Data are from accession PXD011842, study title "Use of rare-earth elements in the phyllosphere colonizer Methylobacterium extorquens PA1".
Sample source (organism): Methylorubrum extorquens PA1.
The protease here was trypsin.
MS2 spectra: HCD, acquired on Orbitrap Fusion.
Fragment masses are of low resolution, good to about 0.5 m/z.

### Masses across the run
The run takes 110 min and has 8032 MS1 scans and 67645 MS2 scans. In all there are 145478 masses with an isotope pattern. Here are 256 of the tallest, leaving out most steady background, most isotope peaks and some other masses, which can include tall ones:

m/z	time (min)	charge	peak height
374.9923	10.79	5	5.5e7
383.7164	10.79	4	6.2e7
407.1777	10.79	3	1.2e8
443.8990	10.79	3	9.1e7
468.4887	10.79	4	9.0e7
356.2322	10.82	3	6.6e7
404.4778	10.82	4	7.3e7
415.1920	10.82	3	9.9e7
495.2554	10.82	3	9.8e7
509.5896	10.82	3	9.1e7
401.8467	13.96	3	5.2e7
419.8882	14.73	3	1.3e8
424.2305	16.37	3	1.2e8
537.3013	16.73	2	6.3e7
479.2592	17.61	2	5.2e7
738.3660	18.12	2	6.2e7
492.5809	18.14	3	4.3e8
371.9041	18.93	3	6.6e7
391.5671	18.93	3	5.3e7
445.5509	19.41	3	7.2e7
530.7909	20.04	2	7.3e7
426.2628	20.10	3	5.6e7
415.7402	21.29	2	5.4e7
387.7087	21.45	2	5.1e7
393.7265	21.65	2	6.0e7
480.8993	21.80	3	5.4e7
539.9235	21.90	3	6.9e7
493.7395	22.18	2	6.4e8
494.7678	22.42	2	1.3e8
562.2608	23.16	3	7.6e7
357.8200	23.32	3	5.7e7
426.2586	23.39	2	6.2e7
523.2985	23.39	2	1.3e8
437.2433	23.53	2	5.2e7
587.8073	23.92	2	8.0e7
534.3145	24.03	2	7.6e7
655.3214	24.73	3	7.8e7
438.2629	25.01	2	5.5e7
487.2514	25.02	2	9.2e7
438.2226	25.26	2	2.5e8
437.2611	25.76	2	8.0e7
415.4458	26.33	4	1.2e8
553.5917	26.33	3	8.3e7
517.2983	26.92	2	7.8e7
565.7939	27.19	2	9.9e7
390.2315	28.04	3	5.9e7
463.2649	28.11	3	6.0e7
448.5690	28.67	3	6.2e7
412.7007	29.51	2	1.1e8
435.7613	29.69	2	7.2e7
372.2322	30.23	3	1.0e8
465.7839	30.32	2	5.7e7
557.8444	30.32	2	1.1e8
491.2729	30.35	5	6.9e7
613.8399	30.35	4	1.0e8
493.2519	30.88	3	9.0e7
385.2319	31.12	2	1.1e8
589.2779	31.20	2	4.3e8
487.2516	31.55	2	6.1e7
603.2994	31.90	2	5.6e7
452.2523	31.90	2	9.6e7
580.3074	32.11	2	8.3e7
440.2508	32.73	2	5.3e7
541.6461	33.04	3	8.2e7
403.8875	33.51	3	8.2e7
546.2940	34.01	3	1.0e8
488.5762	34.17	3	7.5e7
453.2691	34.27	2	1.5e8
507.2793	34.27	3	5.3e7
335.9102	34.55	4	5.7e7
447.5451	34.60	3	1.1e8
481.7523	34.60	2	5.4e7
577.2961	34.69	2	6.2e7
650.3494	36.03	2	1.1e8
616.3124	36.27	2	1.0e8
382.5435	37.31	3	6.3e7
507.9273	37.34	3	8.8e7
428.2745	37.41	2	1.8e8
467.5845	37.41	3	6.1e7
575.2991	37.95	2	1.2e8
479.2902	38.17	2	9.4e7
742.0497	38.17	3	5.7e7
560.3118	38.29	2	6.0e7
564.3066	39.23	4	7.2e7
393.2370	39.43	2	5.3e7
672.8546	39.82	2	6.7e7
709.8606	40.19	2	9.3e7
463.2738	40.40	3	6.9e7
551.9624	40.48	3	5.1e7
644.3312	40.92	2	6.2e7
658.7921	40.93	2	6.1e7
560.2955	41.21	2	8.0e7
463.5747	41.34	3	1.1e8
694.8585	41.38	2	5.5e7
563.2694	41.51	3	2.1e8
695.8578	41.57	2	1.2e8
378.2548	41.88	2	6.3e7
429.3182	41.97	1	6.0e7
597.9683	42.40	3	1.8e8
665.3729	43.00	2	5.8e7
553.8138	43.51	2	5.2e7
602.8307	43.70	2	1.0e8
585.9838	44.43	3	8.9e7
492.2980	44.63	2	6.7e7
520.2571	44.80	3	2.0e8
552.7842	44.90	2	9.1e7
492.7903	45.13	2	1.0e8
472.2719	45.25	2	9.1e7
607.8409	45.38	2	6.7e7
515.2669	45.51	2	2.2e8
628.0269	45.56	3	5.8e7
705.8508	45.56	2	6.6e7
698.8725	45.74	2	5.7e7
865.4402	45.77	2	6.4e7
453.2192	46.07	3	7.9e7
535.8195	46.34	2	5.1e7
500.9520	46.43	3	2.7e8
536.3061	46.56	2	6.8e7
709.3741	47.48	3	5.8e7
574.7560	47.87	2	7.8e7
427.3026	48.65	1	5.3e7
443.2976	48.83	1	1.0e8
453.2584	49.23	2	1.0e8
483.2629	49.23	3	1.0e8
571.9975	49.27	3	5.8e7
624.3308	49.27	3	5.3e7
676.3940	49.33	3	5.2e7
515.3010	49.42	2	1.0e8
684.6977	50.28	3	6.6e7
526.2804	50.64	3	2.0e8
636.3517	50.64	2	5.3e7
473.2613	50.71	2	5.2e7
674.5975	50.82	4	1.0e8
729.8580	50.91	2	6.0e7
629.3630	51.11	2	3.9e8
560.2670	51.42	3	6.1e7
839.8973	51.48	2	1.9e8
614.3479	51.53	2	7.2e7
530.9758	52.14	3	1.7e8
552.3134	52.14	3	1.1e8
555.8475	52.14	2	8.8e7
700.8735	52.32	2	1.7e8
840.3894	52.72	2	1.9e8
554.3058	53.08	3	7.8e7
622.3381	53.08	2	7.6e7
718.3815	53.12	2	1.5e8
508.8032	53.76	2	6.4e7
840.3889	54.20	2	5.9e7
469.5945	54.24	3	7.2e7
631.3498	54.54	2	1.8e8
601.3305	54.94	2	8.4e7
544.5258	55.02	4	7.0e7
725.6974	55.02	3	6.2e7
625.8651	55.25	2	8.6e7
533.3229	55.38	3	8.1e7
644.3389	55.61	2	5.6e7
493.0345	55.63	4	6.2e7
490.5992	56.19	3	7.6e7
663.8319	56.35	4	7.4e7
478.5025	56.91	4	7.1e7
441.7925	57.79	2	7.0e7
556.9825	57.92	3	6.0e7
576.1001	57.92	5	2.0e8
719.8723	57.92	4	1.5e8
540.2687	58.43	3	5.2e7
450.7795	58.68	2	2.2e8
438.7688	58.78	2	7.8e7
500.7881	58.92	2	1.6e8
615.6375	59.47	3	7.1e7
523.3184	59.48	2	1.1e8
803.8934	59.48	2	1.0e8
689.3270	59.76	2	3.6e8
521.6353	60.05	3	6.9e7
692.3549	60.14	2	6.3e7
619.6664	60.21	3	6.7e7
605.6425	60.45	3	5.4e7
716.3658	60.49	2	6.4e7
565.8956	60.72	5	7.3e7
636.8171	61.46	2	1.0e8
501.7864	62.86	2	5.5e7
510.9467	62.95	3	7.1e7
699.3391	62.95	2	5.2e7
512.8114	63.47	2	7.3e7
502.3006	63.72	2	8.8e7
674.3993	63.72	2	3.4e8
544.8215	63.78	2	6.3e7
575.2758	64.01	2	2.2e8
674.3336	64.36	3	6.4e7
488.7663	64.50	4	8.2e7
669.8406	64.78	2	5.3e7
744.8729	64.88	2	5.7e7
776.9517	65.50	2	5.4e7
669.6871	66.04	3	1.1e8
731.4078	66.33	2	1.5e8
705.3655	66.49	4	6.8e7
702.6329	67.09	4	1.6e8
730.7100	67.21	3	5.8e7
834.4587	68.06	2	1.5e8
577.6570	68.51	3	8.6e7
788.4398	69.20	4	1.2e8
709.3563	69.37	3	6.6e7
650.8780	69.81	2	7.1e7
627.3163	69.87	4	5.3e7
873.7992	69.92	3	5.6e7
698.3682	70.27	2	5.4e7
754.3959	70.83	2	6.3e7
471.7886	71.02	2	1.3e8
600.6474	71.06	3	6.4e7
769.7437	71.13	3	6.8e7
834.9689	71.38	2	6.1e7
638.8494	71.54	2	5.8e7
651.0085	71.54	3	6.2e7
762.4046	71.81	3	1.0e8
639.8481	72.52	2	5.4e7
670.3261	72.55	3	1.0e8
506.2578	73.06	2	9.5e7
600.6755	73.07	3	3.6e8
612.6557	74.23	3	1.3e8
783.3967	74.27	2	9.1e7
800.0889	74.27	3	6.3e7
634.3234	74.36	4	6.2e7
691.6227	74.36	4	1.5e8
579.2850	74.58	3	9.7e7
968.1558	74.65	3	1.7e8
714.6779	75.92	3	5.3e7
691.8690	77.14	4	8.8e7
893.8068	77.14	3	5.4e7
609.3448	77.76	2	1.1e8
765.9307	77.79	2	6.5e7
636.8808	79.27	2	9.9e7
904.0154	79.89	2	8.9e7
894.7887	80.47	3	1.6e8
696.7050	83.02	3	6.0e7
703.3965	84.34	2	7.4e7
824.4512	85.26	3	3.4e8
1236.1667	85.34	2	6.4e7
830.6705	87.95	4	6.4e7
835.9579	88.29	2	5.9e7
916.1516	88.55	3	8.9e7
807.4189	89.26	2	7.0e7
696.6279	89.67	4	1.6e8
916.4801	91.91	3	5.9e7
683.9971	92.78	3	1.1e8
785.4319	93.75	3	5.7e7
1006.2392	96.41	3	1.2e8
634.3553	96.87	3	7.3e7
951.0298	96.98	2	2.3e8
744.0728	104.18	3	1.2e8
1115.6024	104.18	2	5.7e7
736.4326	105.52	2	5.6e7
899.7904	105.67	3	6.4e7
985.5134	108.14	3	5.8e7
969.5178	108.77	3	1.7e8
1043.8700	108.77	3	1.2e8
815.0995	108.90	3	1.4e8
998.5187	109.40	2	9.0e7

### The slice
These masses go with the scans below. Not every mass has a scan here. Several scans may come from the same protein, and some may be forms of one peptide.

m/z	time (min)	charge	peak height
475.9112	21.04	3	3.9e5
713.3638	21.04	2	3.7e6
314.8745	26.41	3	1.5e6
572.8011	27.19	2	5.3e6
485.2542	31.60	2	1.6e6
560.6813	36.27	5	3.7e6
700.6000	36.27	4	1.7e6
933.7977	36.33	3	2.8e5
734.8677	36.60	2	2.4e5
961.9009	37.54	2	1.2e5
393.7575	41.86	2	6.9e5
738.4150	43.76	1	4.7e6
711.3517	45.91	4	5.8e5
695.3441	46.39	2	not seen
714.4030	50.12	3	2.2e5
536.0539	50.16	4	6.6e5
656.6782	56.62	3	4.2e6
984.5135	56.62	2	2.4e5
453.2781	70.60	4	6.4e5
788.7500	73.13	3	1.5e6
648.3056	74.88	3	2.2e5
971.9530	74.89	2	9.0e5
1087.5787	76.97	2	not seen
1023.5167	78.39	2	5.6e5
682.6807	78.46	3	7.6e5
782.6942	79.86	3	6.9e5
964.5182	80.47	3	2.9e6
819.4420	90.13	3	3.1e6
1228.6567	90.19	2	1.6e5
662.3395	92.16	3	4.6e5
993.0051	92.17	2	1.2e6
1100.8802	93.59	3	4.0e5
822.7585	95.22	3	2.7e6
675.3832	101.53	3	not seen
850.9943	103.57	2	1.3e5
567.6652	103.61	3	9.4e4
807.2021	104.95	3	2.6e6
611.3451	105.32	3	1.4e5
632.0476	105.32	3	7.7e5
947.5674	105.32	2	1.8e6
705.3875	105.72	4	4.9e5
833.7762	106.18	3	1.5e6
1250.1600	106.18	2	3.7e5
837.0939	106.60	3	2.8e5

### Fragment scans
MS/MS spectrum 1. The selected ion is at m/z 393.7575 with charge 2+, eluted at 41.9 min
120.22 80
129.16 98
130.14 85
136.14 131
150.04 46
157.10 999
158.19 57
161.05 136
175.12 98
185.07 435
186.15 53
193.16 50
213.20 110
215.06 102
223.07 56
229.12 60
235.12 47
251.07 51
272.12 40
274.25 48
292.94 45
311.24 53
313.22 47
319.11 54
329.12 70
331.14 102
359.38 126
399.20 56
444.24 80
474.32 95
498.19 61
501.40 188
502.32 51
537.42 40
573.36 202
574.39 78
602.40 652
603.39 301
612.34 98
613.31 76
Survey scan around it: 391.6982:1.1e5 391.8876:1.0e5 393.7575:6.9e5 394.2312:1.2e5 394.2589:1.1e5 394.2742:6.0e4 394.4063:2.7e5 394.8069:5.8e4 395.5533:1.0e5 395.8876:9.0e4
Fragment ions: -
Best hit: no reliable match

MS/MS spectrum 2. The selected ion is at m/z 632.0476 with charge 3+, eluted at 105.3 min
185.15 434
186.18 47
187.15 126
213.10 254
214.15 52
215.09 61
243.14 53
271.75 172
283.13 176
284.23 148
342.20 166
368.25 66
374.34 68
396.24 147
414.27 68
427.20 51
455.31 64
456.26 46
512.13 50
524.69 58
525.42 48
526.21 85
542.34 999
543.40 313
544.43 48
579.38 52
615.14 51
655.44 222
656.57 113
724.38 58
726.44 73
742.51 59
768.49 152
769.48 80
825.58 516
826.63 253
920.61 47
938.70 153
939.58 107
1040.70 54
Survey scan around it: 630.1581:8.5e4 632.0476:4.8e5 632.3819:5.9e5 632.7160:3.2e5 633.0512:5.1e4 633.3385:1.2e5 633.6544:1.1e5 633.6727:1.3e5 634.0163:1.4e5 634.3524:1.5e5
Fragment ions: 185.15 -> a2; 213.10 -> b2; 243.14 -> y2-NH3; 271.75 -> y5 2+; 342.20 -> b3; 374.34 -> y3; 455.31 -> b4; 526.21 -> b5 or b10-H2O 2+; 542.34 -> y5; 543.40 -> y5 13C; 655.44 -> y6; 656.57 -> y6 13C; 724.38 -> b7-H2O; 742.51 -> b7; 768.49 -> y7; 769.48 -> y7 13C; 825.58 -> y8; 826.63 -> y8 13C; 938.70 -> y9; 939.58 -> y9 13C
Best hit: VIEIADTLTLGLLPANLK (0.99)
Protein: NADH dehydrogenase (Ubiquinone) (Mchl_0755, B7L0F1, Methylorubrum extorquens)

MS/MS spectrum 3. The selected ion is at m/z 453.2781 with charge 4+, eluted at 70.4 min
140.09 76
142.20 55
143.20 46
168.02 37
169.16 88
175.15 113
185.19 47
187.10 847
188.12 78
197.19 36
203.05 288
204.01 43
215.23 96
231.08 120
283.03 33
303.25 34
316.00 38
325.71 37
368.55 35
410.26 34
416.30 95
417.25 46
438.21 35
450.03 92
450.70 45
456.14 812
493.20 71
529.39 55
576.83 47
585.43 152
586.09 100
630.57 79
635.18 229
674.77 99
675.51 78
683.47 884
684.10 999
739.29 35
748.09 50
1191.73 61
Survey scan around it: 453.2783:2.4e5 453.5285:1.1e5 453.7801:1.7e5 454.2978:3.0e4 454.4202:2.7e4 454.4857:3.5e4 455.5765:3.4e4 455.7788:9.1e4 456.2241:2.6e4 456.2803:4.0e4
Fragment ions: 175.15 -> y1; 187.10 -> a2; 197.19 -> b2-H2O; 215.23 -> b2; 303.25 -> y2; 416.30 -> y3; 450.03 -> y12-H2O 3+; 456.14 -> y12 3+; 529.39 -> y4; 585.43 -> y10 2+; 630.57 -> y5; 635.18 -> y11 2+; 674.77 -> y12-H2O 2+ or y12-NH3 2+; 683.47 -> y12 2+; 748.09 -> y13 2+
Best hit: TITEPVARALQTILKR (0.99)
Protein: Uncharacterized protein (BK022_25520, A0A1S1P0E1, Methylorubrum extorquens)

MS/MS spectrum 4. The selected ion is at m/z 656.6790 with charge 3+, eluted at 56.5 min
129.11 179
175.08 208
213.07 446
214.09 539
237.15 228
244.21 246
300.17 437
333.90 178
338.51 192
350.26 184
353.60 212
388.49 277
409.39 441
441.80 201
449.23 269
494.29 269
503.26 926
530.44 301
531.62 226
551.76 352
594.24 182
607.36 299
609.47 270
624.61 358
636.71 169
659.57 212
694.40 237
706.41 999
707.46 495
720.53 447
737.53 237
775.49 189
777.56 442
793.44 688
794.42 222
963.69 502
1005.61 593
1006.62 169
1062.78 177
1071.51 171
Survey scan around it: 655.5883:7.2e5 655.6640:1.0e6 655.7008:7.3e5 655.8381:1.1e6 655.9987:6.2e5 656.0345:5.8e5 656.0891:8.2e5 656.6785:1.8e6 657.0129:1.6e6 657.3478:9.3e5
Fragment ions: 175.08 -> y1; 213.07 -> b2; 350.26 -> b3; 409.39 -> y3; 449.23 -> b4; 494.29 -> y9-H2O 2+; 503.26 -> y9 2+; 607.36 -> b6; 609.47 -> y5; 624.61 -> y12 2+; 706.41 -> y6; 707.46 -> y6 13C; 720.53 -> b7; 775.49 -> y7-H2O; 777.56 -> b8; 793.44 -> y7; 794.42 -> y7 13C; 963.69 -> b10; 1005.61 -> y9; 1006.62 -> y9 13C
Best hit: LVHVSALGADPDSPSLYAR (0.99)
Protein: NADH dehydrogenase (Ubiquinone) (Mchl_0755, B7L0F1, Methylorubrum extorquens)

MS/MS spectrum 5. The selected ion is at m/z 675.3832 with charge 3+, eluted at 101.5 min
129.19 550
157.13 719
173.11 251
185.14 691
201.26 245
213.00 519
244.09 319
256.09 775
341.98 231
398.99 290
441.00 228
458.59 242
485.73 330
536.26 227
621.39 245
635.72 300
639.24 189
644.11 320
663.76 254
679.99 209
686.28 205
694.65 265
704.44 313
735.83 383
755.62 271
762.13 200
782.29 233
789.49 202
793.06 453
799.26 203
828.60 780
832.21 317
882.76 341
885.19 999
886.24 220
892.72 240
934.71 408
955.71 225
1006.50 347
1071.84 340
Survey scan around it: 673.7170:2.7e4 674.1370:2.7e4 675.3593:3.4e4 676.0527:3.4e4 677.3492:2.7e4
Fragment ions: -
Best hit: not identified

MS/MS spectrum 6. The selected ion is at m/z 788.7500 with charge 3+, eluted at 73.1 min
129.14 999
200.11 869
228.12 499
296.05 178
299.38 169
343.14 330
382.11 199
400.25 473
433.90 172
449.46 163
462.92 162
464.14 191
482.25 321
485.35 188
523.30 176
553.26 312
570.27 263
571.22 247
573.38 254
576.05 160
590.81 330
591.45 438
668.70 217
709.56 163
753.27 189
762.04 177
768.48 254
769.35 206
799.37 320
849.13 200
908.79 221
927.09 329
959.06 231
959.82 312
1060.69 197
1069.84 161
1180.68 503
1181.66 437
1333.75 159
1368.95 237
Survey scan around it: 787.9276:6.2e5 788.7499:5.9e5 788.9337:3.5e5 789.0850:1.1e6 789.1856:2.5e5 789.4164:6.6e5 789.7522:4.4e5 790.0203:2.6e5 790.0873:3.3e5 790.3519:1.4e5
Fragment ions: -
Best hit: no confident match

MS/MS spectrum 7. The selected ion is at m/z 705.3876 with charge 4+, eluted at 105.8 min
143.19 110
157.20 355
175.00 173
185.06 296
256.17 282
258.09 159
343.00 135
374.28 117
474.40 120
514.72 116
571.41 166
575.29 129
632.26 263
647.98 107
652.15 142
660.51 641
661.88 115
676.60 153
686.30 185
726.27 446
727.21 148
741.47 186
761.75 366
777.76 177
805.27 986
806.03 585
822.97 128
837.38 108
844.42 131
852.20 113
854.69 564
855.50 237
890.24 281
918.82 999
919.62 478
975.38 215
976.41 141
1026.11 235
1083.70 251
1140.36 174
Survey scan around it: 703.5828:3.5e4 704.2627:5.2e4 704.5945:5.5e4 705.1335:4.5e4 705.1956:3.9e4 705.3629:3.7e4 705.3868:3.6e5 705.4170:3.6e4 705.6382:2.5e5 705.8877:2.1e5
Fragment ions: 157.20 -> a2 or y1-H2O; 175.00 -> y1; 185.06 -> b2; 256.17 -> b3; 575.29 -> y10 2+; 660.51 -> y12 2+; 726.27 -> y13 2+; 741.47 -> b16-H2O 2+ or a8; 761.75 -> y14 2+; 805.27 -> y15 2+; 854.69 -> y16 2+; 890.24 -> y17 2+; 918.82 -> y18 2+; 975.38 -> y19 2+
Best hit: ALAADVLDTLGAVSAMGLTAIHIGRPER (0.99)
Protein: Peptide deformylase-like (KEC54_22255, A0AAX3WCA0, Methylorubrum extorquens)

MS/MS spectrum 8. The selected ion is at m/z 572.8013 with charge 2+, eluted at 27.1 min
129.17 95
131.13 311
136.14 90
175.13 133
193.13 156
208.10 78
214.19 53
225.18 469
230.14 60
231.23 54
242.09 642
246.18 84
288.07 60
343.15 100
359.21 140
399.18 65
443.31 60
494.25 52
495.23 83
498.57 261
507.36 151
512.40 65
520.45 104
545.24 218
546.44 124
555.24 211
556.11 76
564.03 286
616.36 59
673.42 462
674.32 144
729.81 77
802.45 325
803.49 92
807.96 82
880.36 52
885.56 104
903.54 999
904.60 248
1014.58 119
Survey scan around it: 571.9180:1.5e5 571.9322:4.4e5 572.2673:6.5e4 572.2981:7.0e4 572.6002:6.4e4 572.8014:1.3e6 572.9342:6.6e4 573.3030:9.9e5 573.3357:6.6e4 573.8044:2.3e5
Fragment ions: 175.13 -> y1; 214.19 -> a2; 225.18 -> b2-NH3; 242.09 -> b2; 246.18 -> y2; 343.15 -> b3; 359.21 -> y3; 443.31 -> y9-H2O 2+; 507.36 -> y10-H2O 2+; 545.24 -> y5; 564.03 -> p-H2O 2+; 616.36 -> y6; 673.42 -> y7; 674.32 -> y7 13C; 802.45 -> y8; 803.49 -> y8 13C; 903.54 -> y9; 904.60 -> y9 13C; 1014.58 -> y10-NH3
Best hit: LQTEGAGEIAR (0.99)
Protein: NADH dehydrogenase (Ubiquinone) (Mchl_0755, B7L0F1, Methylorubrum extorquens)

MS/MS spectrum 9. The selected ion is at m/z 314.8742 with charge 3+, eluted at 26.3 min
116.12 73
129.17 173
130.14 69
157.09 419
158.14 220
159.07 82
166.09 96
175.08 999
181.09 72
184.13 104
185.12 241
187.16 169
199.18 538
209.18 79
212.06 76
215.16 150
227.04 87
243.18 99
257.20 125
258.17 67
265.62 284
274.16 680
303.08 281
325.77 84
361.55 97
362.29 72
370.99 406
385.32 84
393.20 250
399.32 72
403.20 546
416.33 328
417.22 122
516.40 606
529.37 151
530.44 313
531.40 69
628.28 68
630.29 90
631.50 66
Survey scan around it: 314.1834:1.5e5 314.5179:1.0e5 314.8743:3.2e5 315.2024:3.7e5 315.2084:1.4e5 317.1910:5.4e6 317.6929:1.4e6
Compared with scan 3, the neutral mass is about 867.48 Da lighter. Shared peaks include that scan's y1, y2, y3, y4 and y5.
Fragment ions: 157.09 -> a2 or y1-H2O; 175.08 -> y1; 185.12 -> b2; 265.62 -> y4 2+; 303.08 -> y2; 399.32 -> y3-NH3; 416.33 -> y3; 417.22 -> y3 13C; 529.37 -> y4; 630.29 -> y5
Best hit: ALQTILKR (0.99)
Protein: Uncharacterized protein (BK022_25520, A0A1S1P0E1, Methylorubrum extorquens)

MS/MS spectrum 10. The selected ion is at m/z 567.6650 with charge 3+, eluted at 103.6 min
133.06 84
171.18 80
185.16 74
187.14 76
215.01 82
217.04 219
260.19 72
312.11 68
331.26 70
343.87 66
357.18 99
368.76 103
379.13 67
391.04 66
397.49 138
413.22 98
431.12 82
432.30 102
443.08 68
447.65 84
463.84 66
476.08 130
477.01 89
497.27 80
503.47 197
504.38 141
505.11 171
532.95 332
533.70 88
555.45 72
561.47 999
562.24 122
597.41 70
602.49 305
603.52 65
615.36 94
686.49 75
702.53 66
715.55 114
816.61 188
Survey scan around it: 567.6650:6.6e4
Fragment ions: 217.04 -> b2; 260.19 -> y2; 312.11 -> b3-H2O; 331.26 -> y3; 413.22 -> b4-H2O; 431.12 -> b4; 432.30 -> y4; 463.84 -> y9-H2O 2+; 503.47 -> y5; 597.41 -> b6-H2O; 602.49 -> y6; 603.52 -> y6 13C; 615.36 -> b6; 715.55 -> y7; 816.61 -> y8
Best hit: TDLTLAAAQTLVATALK (0.99)
Protein: GlcG protein (BK022_14745, A0A1S1P455, Methylorubrum extorquens)

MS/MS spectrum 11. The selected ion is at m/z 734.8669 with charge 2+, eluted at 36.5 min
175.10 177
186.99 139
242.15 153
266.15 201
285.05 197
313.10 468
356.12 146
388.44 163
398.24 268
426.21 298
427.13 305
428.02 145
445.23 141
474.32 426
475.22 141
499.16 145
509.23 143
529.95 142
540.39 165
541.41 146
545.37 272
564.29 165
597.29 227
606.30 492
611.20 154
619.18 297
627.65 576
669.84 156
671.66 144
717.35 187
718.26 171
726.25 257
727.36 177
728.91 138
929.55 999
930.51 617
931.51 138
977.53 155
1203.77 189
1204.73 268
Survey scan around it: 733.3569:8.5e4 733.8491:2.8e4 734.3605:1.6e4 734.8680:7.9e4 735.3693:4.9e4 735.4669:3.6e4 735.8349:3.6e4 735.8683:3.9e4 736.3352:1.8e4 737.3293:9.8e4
Fragment ions: 175.10 -> y1; 242.15 -> b3-NH3; 356.12 -> b4; 427.13 -> b5; 474.32 -> y4; 475.22 -> y4 13C; 540.39 -> b6; 545.37 -> y5; 597.29 -> b7; 606.30 -> y12 2+; 726.25 -> p-H2O 2+; 929.55 -> y9; 930.51 -> y9 13C; 977.53 -> b11-H2O
Best hit: (+43.01)-ASGPAIGQQAAGQNR (0.90)
Protein: NADH dehydrogenase (Ubiquinone) (Mchl_0755, B7L0F1, Methylorubrum extorquens)

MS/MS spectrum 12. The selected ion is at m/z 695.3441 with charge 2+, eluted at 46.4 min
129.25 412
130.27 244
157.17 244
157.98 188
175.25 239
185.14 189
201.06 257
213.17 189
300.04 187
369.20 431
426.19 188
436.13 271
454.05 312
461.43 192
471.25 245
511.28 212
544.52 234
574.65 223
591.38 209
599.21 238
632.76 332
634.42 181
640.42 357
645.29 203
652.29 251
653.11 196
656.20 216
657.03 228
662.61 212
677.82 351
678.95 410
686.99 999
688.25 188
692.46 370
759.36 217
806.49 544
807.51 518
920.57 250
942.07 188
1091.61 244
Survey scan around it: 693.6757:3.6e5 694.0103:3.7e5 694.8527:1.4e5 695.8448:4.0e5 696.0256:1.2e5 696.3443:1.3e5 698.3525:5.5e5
Fragment ions: 157.17 -> a2 or y1-H2O; 175.25 -> y1; 185.14 -> b2; 300.04 -> b3; 471.25 -> b5; 591.38 -> y5; 652.29 -> y12 2+; 692.46 -> y6; 806.49 -> y7
Best hit: SPDGNINTMALTR (0.99)
Protein: Lysophospholipid acyltransferase family protein (KEC54_16545, A0A1P8QSW6, Methylorubrum extorquens)

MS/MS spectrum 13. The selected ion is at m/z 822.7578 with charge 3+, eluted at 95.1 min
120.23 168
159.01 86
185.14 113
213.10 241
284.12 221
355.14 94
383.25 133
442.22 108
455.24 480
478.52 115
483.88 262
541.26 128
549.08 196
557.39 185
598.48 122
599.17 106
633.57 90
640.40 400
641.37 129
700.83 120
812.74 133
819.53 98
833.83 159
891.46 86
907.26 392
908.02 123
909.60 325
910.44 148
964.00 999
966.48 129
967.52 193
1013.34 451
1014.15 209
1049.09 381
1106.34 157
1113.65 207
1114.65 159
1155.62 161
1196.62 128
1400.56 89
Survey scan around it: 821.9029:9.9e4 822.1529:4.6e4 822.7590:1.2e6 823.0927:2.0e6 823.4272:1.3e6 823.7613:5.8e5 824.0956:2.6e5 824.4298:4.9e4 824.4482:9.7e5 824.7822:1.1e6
Fragment ions: 120.23 -> imm F; 159.01 -> b2; 442.22 -> b5; 455.24 -> y8 2+; 483.88 -> y9 2+; 541.26 -> b6; 557.39 -> y10 2+; 640.40 -> y5; 641.37 -> y5 13C; 833.83 -> y15 2+; 891.46 -> y8-H2O; 907.26 -> y16 2+; 909.60 -> y8; 910.44 -> y8 13C; 964.00 -> y17 2+; 966.48 -> y9; 1013.34 -> y18 2+; 1106.34 -> y20 2+; 1113.65 -> y10; 1114.65 -> y10 13C
Best hit: ASPDAVIFRPSLVFGPGDGFFNR (0.99)
Protein: NADH dehydrogenase (Ubiquinone) (Mchl_0755, B7L0F1, Methylorubrum extorquens)

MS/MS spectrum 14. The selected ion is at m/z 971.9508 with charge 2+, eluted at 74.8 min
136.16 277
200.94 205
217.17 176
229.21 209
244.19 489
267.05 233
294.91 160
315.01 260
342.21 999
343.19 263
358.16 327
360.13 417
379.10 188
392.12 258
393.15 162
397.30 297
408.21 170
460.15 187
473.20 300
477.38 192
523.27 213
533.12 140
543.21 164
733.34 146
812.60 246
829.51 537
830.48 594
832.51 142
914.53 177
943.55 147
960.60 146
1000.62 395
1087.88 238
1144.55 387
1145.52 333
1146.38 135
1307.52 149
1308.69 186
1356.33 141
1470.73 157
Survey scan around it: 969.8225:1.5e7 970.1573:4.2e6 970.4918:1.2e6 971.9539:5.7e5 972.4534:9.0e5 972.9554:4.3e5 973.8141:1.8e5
Fragment ions: 136.16 -> imm Y; 200.94 -> a2; 229.21 -> b2; 244.19 -> y2; 342.21 -> b3; 358.16 -> y3; 473.20 -> b4; 829.51 -> y7; 943.55 -> y8 or b8; 1000.62 -> y9; 1144.55 -> y11; 1145.52 -> y11 13C; 1307.52 -> y12; 1470.73 -> y13
Best hit: LDLMYYGSGNPSTWNPK (0.99)
Protein: Putative PQQ-linked dehydrogenase (TK0001_4166, A0A2N9ATZ4, Methylorubrum extorquens)

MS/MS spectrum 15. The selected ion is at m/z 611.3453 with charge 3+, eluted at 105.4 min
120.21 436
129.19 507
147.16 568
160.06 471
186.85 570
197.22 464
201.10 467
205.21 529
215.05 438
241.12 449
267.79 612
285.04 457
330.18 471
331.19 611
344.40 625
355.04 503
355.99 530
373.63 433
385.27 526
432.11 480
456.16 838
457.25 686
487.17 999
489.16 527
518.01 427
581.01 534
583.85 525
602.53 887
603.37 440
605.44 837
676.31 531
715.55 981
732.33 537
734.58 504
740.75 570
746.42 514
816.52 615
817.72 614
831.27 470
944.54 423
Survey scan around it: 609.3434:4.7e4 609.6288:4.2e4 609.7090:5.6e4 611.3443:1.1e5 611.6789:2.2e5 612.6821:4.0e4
Compared with scan 10, this peptide measures about 131.04 Da heavier. Recurring here: that scan's y3, y6, y7 and y8. Shifted by that mass: scan 10's b6 to 746.42 (b7 here).
Fragment ions: 129.19 -> y1-H2O; 147.16 -> y1; 205.21 -> a2; 330.18 -> b3-H2O; 331.19 -> y3; 602.53 -> y6; 603.37 -> y6 13C; 605.44 -> p-H2O 3+; 715.55 -> y7; 746.42 -> b7; 816.52 -> y8; 944.54 -> y9
Best hit: MTDLTLAAAQTLVATALK (0.99)
Protein: GlcG protein (BK022_14745, A0A1S1P455, Methylorubrum extorquens)

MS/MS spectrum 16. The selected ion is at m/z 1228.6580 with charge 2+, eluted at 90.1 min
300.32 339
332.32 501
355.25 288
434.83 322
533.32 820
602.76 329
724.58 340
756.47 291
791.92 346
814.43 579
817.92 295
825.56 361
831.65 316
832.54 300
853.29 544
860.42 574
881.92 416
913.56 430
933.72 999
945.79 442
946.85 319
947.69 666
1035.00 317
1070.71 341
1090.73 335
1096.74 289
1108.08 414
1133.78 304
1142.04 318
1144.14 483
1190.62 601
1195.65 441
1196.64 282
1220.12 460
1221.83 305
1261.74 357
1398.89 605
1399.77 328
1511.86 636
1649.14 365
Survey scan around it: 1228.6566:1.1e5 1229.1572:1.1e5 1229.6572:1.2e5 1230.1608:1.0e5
Fragment ions: 533.32 -> y5; 756.47 -> y14 2+; 814.43 -> b9-H2O; 933.72 -> y18 2+; 945.79 -> b10; 946.85 -> b10 13C; 947.69 -> y9; 1108.08 -> y21 2+; 1133.78 -> y11; 1195.65 -> b12; 1196.64 -> b12 13C; 1220.12 -> p-H2O 2+; 1261.74 -> y12; 1398.89 -> y13; 1399.77 -> y13 13C; 1511.86 -> y14
Best hit: GLAYADGAILLHQADTTLVSLDAK (0.90)
Protein: Putative PQQ-linked dehydrogenase (TK0001_4166, A0A2N9ATZ4, Methylorubrum extorquens)

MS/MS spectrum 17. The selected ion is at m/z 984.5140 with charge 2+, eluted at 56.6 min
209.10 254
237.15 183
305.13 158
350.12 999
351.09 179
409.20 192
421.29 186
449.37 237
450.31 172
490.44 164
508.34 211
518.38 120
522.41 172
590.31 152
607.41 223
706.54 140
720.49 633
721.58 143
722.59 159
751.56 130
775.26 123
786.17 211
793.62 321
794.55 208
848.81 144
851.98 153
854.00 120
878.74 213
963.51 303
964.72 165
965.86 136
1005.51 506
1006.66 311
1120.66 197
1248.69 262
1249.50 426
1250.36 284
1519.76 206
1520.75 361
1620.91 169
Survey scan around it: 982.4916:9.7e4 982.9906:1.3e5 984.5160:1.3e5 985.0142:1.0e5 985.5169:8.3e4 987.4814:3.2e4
Same neutral mass as scan 4, in a different charge state and at about the same time. Recurring here: scan 4's b4, b6, b7, b10, y3, y6, y7 and y9.
Fragment ions: 350.12 -> b3; 351.09 -> b3 13C; 409.20 -> y3; 421.29 -> a4; 449.37 -> b4; 508.34 -> a5; 518.38 -> b5-H2O; 522.41 -> y4; 607.41 -> b6; 706.54 -> y6; 720.49 -> b7; 721.58 -> b7 13C; 751.56 -> y15-H2O 2+; 793.62 -> y7; 794.55 -> y7 13C; 878.74 -> y17 2+; 963.51 -> b10; 1005.51 -> y9; 1006.66 -> y9 13C; 1120.66 -> y10; 1248.69 -> y12; 1519.76 -> y15
Best hit: LVHVSALGADPDSPSLYAR (0.99)
Protein: NADH dehydrogenase (Ubiquinone) (Mchl_0755, B7L0F1, Methylorubrum extorquens)

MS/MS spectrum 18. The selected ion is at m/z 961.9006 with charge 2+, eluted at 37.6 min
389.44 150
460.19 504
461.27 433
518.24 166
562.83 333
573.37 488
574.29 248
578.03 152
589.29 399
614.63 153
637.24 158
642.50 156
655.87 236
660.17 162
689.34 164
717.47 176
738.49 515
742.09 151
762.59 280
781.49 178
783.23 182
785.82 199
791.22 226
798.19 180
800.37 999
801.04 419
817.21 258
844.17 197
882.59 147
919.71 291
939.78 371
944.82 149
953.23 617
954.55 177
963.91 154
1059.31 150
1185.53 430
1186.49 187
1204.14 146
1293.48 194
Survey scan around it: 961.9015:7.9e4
Fragment ions: 518.24 -> y5; 562.83 -> y10 2+; 655.87 -> y12 2+; 738.49 -> y7; 800.37 -> y15 2+; 953.23 -> p-H2O 2+; 1185.53 -> b11; 1186.49 -> b11 13C; 1293.48 -> y12-NH3
Best hit: (-17.03)-QPDGTMGERDDGYTAGNR (0.90)
Protein: SIMPL domain-containing protein (TK0001_0020, A0A2N9AHF1, Methylorubrum extorquens)

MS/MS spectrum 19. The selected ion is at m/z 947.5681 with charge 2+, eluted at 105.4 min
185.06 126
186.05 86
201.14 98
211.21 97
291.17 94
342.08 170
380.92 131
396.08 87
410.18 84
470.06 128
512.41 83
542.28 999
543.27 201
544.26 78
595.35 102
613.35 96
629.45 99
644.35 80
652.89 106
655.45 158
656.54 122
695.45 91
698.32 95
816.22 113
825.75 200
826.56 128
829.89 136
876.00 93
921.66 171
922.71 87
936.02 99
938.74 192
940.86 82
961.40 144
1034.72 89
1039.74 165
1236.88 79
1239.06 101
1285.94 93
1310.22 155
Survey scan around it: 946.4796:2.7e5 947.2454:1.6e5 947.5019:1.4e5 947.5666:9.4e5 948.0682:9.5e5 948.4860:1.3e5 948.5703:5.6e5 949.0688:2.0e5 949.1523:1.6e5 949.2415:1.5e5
Same neutral mass as scan 2, at another charge and at about the same time. Recurring here: that scan's b3, y5, y6 and y8.
Fragment ions: 185.06 -> a2; 342.08 -> b3; 470.06 -> y9 2+; 542.28 -> y5; 543.27 -> y5 13C; 613.35 -> a6; 655.45 -> y6; 825.75 -> y8; 826.56 -> y8 13C; 921.66 -> y9-NH3; 922.71 -> y9-NH3 13C; 1039.74 -> y10; 1236.88 -> y12-NH3
Best hit: VIEIADTLTLGLLPANLK (0.90)
Protein: NADH dehydrogenase (Ubiquinone) (Mchl_0755, B7L0F1, Methylorubrum extorquens)

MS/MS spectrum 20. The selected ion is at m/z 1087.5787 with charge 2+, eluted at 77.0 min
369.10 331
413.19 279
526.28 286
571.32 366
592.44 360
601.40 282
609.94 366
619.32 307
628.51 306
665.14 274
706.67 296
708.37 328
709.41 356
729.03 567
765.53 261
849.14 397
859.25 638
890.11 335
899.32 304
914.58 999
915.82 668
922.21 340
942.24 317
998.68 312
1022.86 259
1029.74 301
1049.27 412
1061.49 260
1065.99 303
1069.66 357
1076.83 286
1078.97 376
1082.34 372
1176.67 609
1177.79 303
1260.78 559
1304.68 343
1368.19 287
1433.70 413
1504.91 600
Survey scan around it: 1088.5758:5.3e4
Fragment ions: 571.32 -> b6; 601.40 -> y5-H2O; 619.32 -> y5; 729.03 -> b14 2+; 859.25 -> y15 2+; 914.58 -> y8; 998.68 -> b10; 1029.74 -> y9; 1078.97 -> p-H2O 2+; 1176.67 -> y10; 1177.79 -> y10 13C; 1260.78 -> b12; 1304.68 -> y11; 1433.70 -> y12; 1504.91 -> y13
Best hit: ATGEVLVAEKFDPVVNWATK (0.99)
Protein: Putative PQQ-linked dehydrogenase (TK0001_4166, A0A2N9ATZ4, Methylorubrum extorquens)

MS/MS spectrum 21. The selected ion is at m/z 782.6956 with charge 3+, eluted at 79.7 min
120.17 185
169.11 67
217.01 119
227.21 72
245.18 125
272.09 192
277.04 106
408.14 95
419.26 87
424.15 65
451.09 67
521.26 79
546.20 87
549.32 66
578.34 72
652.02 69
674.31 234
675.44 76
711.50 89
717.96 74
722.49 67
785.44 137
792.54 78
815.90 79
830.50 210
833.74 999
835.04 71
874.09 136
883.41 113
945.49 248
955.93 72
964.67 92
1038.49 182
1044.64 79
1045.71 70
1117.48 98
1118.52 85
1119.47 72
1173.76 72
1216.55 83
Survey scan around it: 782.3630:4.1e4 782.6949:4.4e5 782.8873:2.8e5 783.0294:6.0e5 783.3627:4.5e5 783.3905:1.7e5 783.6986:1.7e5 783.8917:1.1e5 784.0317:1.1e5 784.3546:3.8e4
Fragment ions: 120.17 -> imm F; 272.09 -> b3; 419.26 -> y3 or b4; 711.50 -> y5; 833.74 -> y13 2+; 874.09 -> y14-H2O 2+; 964.67 -> y15 2+ or b16 2+; 1117.48 -> y8; 1118.52 -> y8 13C; 1216.55 -> y9
Best hit: TGLFYVPTNHVC(+57.02)MDYEPFR (0.90)
Protein: Putative PQQ-linked dehydrogenase (TK0001_4166, A0A2N9ATZ4, Methylorubrum extorquens)

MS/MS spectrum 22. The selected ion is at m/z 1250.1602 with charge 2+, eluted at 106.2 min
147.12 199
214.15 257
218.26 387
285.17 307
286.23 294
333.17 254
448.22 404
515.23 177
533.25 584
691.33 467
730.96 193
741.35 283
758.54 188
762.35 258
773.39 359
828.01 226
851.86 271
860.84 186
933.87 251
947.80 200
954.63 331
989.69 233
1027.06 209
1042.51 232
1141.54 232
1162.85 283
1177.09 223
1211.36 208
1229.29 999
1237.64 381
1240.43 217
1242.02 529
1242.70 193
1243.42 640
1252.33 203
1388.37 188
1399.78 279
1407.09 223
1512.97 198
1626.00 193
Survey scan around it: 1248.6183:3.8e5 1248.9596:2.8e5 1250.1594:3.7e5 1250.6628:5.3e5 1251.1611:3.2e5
Fragment ions: 147.12 -> y1; 214.15 -> b2; 218.26 -> y2; 285.17 -> b3; 333.17 -> y3; 448.22 -> b4; 515.23 -> y5-H2O; 533.25 -> y5; 691.33 -> b7; 762.35 -> b8; 933.87 -> y18 2+; 1141.54 -> b22 2+; 1177.09 -> b23 2+; 1242.02 -> p-NH3 2+
Best hit: (+43.01)-GLAYADGAILLHQADTTLVSLDAK (0.90)
Protein: Putative PQQ-linked dehydrogenase (TK0001_4166, A0A2N9ATZ4, Methylorubrum extorquens)

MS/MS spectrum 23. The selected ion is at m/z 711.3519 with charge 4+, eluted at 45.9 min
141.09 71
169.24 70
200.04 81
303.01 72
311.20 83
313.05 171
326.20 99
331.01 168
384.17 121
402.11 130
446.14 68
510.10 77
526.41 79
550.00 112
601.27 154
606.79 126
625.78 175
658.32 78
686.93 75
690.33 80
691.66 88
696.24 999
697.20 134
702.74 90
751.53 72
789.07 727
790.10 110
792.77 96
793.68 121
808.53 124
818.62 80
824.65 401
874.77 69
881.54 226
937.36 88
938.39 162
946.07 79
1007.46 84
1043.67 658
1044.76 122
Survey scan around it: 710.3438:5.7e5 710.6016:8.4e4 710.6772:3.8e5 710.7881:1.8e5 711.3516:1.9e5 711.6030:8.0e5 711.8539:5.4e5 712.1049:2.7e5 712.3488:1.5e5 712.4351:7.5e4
Fragment ions: 303.01 -> a3; 311.20 -> y3-H2O; 313.05 -> b3-H2O; 331.01 -> b3; 384.17 -> b4-H2O; 402.11 -> b4; 526.41 -> y14 3+; 550.00 -> y15 3+; 601.27 -> b6; 658.32 -> b7; 696.24 -> y19 3+; 789.07 -> y14 2+; 824.65 -> y15 2+; 937.36 -> y17 2+; 938.39 -> y8; 1043.67 -> y19 2+
Best hit: (+43.01)-GTEAQAGVPDLLAPHSESTQSTHRPGR (0.35)
Protein: NADH dehydrogenase (Ubiquinone) (Mchl_0755, B7L0F1, Methylorubrum extorquens), if the peptide is right

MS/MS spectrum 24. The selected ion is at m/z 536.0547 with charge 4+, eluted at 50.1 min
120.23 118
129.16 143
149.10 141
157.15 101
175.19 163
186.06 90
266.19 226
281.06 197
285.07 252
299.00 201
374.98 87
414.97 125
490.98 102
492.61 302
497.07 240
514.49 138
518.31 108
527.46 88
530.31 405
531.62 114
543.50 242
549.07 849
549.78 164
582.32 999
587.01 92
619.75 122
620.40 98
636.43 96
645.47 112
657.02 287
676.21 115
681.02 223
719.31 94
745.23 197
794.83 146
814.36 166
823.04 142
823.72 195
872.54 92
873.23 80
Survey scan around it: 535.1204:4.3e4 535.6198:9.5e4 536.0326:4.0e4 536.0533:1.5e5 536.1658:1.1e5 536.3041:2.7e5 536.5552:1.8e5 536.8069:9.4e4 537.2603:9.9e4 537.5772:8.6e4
Fragment ions: 129.16 -> a2; 157.15 -> b2 or y1-H2O; 175.19 -> y1; 266.19 -> y4 2+; 285.07 -> b3; 497.07 -> b5 or y12 3+; 530.31 -> y13 3+; 549.07 -> y14 3+; 582.32 -> y15 3+; 619.75 -> y16 3+; 636.43 -> y10-H2O 2+ or b7-NH3; 645.47 -> y10 2+; 681.02 -> y11 2+; 745.23 -> y12 2+; 794.83 -> y13 2+; 823.04 -> y14 2+; 872.54 -> y15 2+
Best hit: VGQIVGVQANLRYPDSIRR (0.99)
Protein: NADH dehydrogenase (Ubiquinone) (Mchl_0755, B7L0F1, Methylorubrum extorquens)

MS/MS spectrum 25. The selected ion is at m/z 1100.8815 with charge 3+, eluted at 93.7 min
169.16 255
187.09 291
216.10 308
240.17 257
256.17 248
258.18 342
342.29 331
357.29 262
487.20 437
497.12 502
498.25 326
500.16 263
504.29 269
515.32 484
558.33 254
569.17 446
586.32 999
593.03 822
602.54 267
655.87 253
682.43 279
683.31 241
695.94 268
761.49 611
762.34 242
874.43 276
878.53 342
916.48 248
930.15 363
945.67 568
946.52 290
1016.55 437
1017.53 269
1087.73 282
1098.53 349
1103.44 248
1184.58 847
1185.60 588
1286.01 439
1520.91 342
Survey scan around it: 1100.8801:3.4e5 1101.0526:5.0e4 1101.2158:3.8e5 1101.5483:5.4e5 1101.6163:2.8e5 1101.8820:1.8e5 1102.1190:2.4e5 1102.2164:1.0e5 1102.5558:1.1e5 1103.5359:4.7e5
Fragment ions: 504.29 -> y5; 515.32 -> b5; 558.33 -> y6-NH3 or a6; 586.32 -> b6; 593.03 -> y13 2+; 761.49 -> y8; 762.34 -> y8 13C; 874.43 -> y9; 945.67 -> y10; 946.52 -> y10 13C; 1016.55 -> y11 or b10; 1087.73 -> y12; 1098.53 -> b23-H2O 2+; 1103.44 -> b11; 1184.58 -> y13; 1185.60 -> y13 13C; 1286.01 -> y14
Best hit: ASQEVAPDFASVEIGVETGGATPAAALDAASQAAK (0.90)
Protein: SIMPL domain-containing protein (TK0001_0020, A0A2N9AHF1, Methylorubrum extorquens)

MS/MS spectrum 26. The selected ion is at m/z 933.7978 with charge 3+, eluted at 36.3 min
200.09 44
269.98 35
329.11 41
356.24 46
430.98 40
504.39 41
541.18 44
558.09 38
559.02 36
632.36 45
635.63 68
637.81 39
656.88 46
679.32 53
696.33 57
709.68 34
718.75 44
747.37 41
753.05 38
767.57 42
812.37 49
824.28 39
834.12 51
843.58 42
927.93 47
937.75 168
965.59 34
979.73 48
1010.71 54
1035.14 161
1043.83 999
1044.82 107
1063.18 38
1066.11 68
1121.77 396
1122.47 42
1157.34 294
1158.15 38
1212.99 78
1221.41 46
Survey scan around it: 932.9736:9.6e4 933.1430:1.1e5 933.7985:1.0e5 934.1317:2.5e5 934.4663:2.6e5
Fragment ions: 329.11 -> y3; 541.18 -> b6-NH3; 558.09 -> b6; 927.93 -> p-H2O 3+; 937.75 -> y17 2+; 1043.83 -> y19 2+; 1121.77 -> y21 2+; 1157.34 -> y22 2+; 1221.41 -> y23 2+
Best hit: GTEAQAGVPDLLAPHSESTQSTHRPGR (0.90)
Protein: NADH dehydrogenase (Ubiquinone) (Mchl_0755, B7L0F1, Methylorubrum extorquens)

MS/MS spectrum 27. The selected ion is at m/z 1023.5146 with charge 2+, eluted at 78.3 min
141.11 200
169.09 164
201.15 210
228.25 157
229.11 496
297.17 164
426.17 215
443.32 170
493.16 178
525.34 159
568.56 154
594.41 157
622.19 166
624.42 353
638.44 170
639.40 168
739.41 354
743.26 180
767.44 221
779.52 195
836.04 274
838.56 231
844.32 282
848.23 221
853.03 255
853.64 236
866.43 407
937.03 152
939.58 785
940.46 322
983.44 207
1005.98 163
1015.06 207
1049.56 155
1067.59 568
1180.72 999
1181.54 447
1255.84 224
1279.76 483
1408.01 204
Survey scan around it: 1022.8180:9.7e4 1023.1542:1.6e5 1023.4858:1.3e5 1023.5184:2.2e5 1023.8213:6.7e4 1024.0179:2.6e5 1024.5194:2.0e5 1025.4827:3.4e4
Fragment ions: 228.25 -> b3; 443.32 -> y4-H2O; 525.34 -> y9-H2O 2+; 624.42 -> y5; 639.40 -> b7; 739.41 -> y6; 767.44 -> b8; 838.56 -> y7; 853.03 -> y15 2+; 866.43 -> b9; 939.58 -> y8; 940.46 -> y8 13C; 1049.56 -> y9-H2O; 1067.59 -> y9; 1180.72 -> y10; 1181.54 -> y10 13C; 1279.76 -> y11; 1408.01 -> y12
Best hit: GVANPAEQVLQTVDYANTR (0.99)
Protein: Putative PQQ-linked dehydrogenase (TK0001_4166, A0A2N9ATZ4, Methylorubrum extorquens)

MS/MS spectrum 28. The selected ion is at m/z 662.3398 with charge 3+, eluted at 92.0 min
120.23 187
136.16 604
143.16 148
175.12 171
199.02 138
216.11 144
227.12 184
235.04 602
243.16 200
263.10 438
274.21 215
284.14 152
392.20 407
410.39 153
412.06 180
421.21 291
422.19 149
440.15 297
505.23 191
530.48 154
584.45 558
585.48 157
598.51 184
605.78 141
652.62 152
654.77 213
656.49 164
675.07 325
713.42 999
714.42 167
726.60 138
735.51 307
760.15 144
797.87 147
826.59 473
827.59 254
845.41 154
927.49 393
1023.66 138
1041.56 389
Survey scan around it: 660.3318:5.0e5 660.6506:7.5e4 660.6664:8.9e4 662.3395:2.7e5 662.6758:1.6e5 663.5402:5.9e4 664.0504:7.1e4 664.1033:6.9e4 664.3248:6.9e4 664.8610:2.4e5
Fragment ions: 120.23 -> imm F; 136.16 -> imm Y; 175.12 -> y1; 235.04 -> a2; 263.10 -> b2; 274.21 -> y2; 392.20 -> b3; 421.21 -> y3; 505.23 -> b4; 584.45 -> y4; 585.48 -> y4 13C; 656.49 -> p-H2O 3+; 713.42 -> y5; 714.42 -> y5 13C; 797.87 -> y14 2+; 826.59 -> y6; 827.59 -> y6 13C; 845.41 -> b8; 927.49 -> y7; 1041.56 -> y8
Best hit: VYELGGPEVNTLEYFVR (0.99)
Protein: NADH dehydrogenase (Ubiquinone) (Mchl_0755, B7L0F1, Methylorubrum extorquens)

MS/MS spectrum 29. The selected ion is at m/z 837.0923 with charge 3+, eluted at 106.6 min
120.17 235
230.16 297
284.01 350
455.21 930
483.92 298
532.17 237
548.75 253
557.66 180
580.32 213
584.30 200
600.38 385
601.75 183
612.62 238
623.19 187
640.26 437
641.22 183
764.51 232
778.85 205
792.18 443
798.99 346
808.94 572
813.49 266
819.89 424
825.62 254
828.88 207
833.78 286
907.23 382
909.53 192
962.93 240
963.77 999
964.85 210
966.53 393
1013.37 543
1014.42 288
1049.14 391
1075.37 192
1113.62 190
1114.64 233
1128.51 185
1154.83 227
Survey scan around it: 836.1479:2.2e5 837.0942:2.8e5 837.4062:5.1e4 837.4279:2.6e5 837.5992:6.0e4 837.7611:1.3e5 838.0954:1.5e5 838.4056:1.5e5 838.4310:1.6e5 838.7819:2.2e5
Fragment ions: -
Best hit: not identified

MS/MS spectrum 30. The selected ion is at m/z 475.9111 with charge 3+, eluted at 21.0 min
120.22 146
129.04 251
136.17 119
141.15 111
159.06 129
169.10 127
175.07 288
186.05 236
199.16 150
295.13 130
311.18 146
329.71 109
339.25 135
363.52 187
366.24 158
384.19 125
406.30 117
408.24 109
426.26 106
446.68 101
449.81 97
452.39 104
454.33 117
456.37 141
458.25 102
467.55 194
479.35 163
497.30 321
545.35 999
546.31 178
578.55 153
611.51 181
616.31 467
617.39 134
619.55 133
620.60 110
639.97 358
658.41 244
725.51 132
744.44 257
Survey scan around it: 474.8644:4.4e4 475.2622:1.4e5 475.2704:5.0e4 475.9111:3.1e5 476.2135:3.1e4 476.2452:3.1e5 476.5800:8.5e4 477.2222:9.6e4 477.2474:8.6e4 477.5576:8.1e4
Relative to scan 11, the neutral mass is about 43.01 Da lighter. The peaks in common include that scan's y1 and y5. Shifted by that mass: that scan's b5 to 384.19, b6 to 497.30.
Fragment ions: 159.06 -> b2; 175.07 -> y1; 295.13 -> b4-H2O; 366.24 -> b5-H2O; 384.19 -> b5; 497.30 -> b6; 545.35 -> y5; 546.31 -> y5 13C; 616.31 -> y6; 617.39 -> y6 13C; 744.44 -> y7
Best hit: ASGPAIGQQAAGQNR (0.99)
Protein: NADH dehydrogenase (Ubiquinone) (Mchl_0755, B7L0F1, Methylorubrum extorquens)

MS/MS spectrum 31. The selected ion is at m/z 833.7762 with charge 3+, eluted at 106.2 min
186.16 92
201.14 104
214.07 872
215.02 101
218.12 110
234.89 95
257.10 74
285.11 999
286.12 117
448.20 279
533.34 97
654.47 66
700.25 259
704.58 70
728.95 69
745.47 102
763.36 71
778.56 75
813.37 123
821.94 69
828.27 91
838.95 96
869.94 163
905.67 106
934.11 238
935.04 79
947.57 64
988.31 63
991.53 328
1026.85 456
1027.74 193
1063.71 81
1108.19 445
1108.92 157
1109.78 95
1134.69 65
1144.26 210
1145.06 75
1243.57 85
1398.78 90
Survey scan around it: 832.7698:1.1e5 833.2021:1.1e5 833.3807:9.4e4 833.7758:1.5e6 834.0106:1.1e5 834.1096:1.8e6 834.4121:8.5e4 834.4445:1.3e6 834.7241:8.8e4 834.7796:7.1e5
The same neutral mass as scan 22, in a different charge state and at about the same time. Recurring here: scan 22's b2, b3, b4, y2 and y5.
Fragment ions: 186.16 -> a2; 201.14 -> y2-NH3; 214.07 -> b2; 218.12 -> y2; 257.10 -> a3; 285.11 -> b3; 448.20 -> b4; 533.34 -> y5; 700.25 -> y13 2+; 745.47 -> y7; 813.37 -> y15 2+; 869.94 -> y16 2+; 947.57 -> y9; 991.53 -> y19 2+; 1026.85 -> y20 2+; 1108.19 -> y21 2+; 1134.69 -> y22-H2O 2+; 1398.78 -> y13
Best hit: (+43.01)-GLAYADGAILLHQADTTLVSLDAK (0.90)
Protein: Putative PQQ-linked dehydrogenase (TK0001_4166, A0A2N9ATZ4, Methylorubrum extorquens)

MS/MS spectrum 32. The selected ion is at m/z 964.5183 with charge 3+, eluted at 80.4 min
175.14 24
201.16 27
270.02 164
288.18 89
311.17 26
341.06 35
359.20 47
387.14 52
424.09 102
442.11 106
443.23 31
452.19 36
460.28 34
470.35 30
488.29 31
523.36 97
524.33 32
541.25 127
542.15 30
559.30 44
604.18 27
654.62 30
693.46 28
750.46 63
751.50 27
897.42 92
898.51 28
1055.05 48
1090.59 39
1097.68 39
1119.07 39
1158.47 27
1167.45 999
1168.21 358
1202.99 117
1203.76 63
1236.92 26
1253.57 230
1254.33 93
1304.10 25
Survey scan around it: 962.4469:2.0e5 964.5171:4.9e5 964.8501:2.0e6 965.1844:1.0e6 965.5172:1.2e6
Fragment ions: 270.02 -> b3-H2O; 288.18 -> b3; 359.20 -> a4; 387.14 -> b4; 460.28 -> a5; 470.35 -> b5-H2O; 488.29 -> b5; 541.25 -> b6-H2O; 542.15 -> b6-H2O 13C; 559.30 -> b6; 693.46 -> y7; 750.46 -> y8; 751.50 -> y8 13C; 897.42 -> y9; 898.51 -> y9 13C; 1097.68 -> y11; 1167.45 -> y23 2+; 1202.99 -> y24 2+; 1253.57 -> y25 2+
Best hit: SSLVTAPGATTRPQSQLVTVFGGSGFLGR (0.90)
Protein: NADH dehydrogenase (Ubiquinone) (Mchl_0755, B7L0F1, Methylorubrum extorquens)

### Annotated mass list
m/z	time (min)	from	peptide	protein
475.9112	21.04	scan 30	ASGPAIGQQAAGQNR	NADH dehydrogenase (Ubiquinone) (B7L0F1)
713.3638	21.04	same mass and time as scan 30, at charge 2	ASGPAIGQQAAGQNR	NADH dehydrogenase (Ubiquinone) (B7L0F1)
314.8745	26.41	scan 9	ALQTILKR	Uncharacterized protein (A0A1S1P0E1)
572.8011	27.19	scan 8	LQTEGAGEIAR	NADH dehydrogenase (Ubiquinone) (B7L0F1)
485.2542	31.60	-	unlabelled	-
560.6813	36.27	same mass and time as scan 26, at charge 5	GTEAQAGVPDLLAPHSESTQSTHRPGR	NADH dehydrogenase (Ubiquinone) (B7L0F1)
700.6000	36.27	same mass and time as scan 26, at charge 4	GTEAQAGVPDLLAPHSESTQSTHRPGR	NADH dehydrogenase (Ubiquinone) (B7L0F1)
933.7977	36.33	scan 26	GTEAQAGVPDLLAPHSESTQSTHRPGR	NADH dehydrogenase (Ubiquinone) (B7L0F1)
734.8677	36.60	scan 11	(+43.01)-ASGPAIGQQAAGQNR	NADH dehydrogenase (Ubiquinone) (B7L0F1)
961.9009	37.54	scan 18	(-17.03)-QPDGTMGERDDGYTAGNR	SIMPL domain-containing protein (A0A2N9AHF1)
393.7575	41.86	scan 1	unlabelled	-
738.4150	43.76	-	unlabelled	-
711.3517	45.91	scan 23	(+43.01)-GTEAQAGVPDLLAPHSESTQSTHRPGR (only a guess)	NADH dehydrogenase (Ubiquinone) (B7L0F1), if the peptide is right
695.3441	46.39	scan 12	SPDGNINTMALTR	Lysophospholipid acyltransferase family protein (A0A1P8QSW6)
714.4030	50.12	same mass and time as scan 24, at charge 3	VGQIVGVQANLRYPDSIRR	NADH dehydrogenase (Ubiquinone) (B7L0F1)
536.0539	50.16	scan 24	VGQIVGVQANLRYPDSIRR	NADH dehydrogenase (Ubiquinone) (B7L0F1)
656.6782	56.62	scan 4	LVHVSALGADPDSPSLYAR	NADH dehydrogenase (Ubiquinone) (B7L0F1)
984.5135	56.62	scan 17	LVHVSALGADPDSPSLYAR	NADH dehydrogenase (Ubiquinone) (B7L0F1)
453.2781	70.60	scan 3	TITEPVARALQTILKR	Uncharacterized protein (A0A1S1P0E1)
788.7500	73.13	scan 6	unlabelled	-
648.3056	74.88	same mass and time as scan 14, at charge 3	LDLMYYGSGNPSTWNPK	Putative PQQ-linked dehydrogenase (A0A2N9ATZ4)
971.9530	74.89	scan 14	LDLMYYGSGNPSTWNPK	Putative PQQ-linked dehydrogenase (A0A2N9ATZ4)
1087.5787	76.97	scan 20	ATGEVLVAEKFDPVVNWATK	Putative PQQ-linked dehydrogenase (A0A2N9ATZ4)
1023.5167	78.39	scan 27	GVANPAEQVLQTVDYANTR	Putative PQQ-linked dehydrogenase (A0A2N9ATZ4)
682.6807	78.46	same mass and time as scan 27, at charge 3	GVANPAEQVLQTVDYANTR	Putative PQQ-linked dehydrogenase (A0A2N9ATZ4)
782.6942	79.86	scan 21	TGLFYVPTNHVC(+57.02)MDYEPFR	Putative PQQ-linked dehydrogenase (A0A2N9ATZ4)
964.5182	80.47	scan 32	SSLVTAPGATTRPQSQLVTVFGGSGFLGR	NADH dehydrogenase (Ubiquinone) (B7L0F1)
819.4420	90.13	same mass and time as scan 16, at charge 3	GLAYADGAILLHQADTTLVSLDAK	Putative PQQ-linked dehydrogenase (A0A2N9ATZ4)
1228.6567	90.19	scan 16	GLAYADGAILLHQADTTLVSLDAK	Putative PQQ-linked dehydrogenase (A0A2N9ATZ4)
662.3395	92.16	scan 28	VYELGGPEVNTLEYFVR	NADH dehydrogenase (Ubiquinone) (B7L0F1)
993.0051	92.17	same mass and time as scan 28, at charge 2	VYELGGPEVNTLEYFVR	NADH dehydrogenase (Ubiquinone) (B7L0F1)
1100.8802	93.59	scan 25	ASQEVAPDFASVEIGVETGGATPAAALDAASQAAK	SIMPL domain-containing protein (A0A2N9AHF1)
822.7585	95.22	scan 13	ASPDAVIFRPSLVFGPGDGFFNR	NADH dehydrogenase (Ubiquinone) (B7L0F1)
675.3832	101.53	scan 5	unlabelled	-
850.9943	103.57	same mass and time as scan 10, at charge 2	TDLTLAAAQTLVATALK	GlcG protein (A0A1S1P455)
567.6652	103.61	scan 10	TDLTLAAAQTLVATALK	GlcG protein (A0A1S1P455)
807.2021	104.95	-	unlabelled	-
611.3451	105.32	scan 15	MTDLTLAAAQTLVATALK	GlcG protein (A0A1S1P455)
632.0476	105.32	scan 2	VIEIADTLTLGLLPANLK	NADH dehydrogenase (Ubiquinone) (B7L0F1)
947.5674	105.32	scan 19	VIEIADTLTLGLLPANLK	NADH dehydrogenase (Ubiquinone) (B7L0F1)
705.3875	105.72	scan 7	ALAADVLDTLGAVSAMGLTAIHIGRPER	Peptide deformylase-like (A0AAX3WCA0)
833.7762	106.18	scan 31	(+43.01)-GLAYADGAILLHQADTTLVSLDAK	Putative PQQ-linked dehydrogenase (A0A2N9ATZ4)
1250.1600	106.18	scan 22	(+43.01)-GLAYADGAILLHQADTTLVSLDAK	Putative PQQ-linked dehydrogenase (A0A2N9ATZ4)
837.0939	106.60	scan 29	unlabelled	-

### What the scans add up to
- Scans 2, 4, 8, 11, 13, 17, 19, 24, 26, 28, 30 and 32: 9 peptides of NADH dehydrogenase (Ubiquinone) (Mchl_0755, B7L0F1, Methylorubrum extorquens). These scans cover residues 2-30, 62-80, 106-116, 125-143, 155-177, 222-238, 264-281 and 339-380 of its 389 residues. Scan 23 may belong here too.
- Scans 3 and 9: 2 peptides of Uncharacterized protein (BK022_25520, A0A1S1P0E1, Methylorubrum extorquens). These scans cover residues 53-68 of its 71 residues.
- Scans 10 and 15: 2 peptides of GlcG protein (BK022_14745, A0A1S1P455, Methylorubrum extorquens). These scans cover residues 1-18 of its 145 residues.
- Scans 14, 16, 20, 21, 22, 27 and 31: 5 peptides of Putative PQQ-linked dehydrogenase (TK0001_4166, A0A2N9ATZ4, Methylorubrum extorquens). These scans cover residues 33-51, 136-159, 272-288, 360-379 and 431-449 of its 606 residues.
- Scans 18 and 25: 2 peptides of SIMPL domain-containing protein (TK0001_0020, A0A2N9AHF1, Methylorubrum extorquens). These scans cover residues 35-69 and 101-118 of its 240 residues.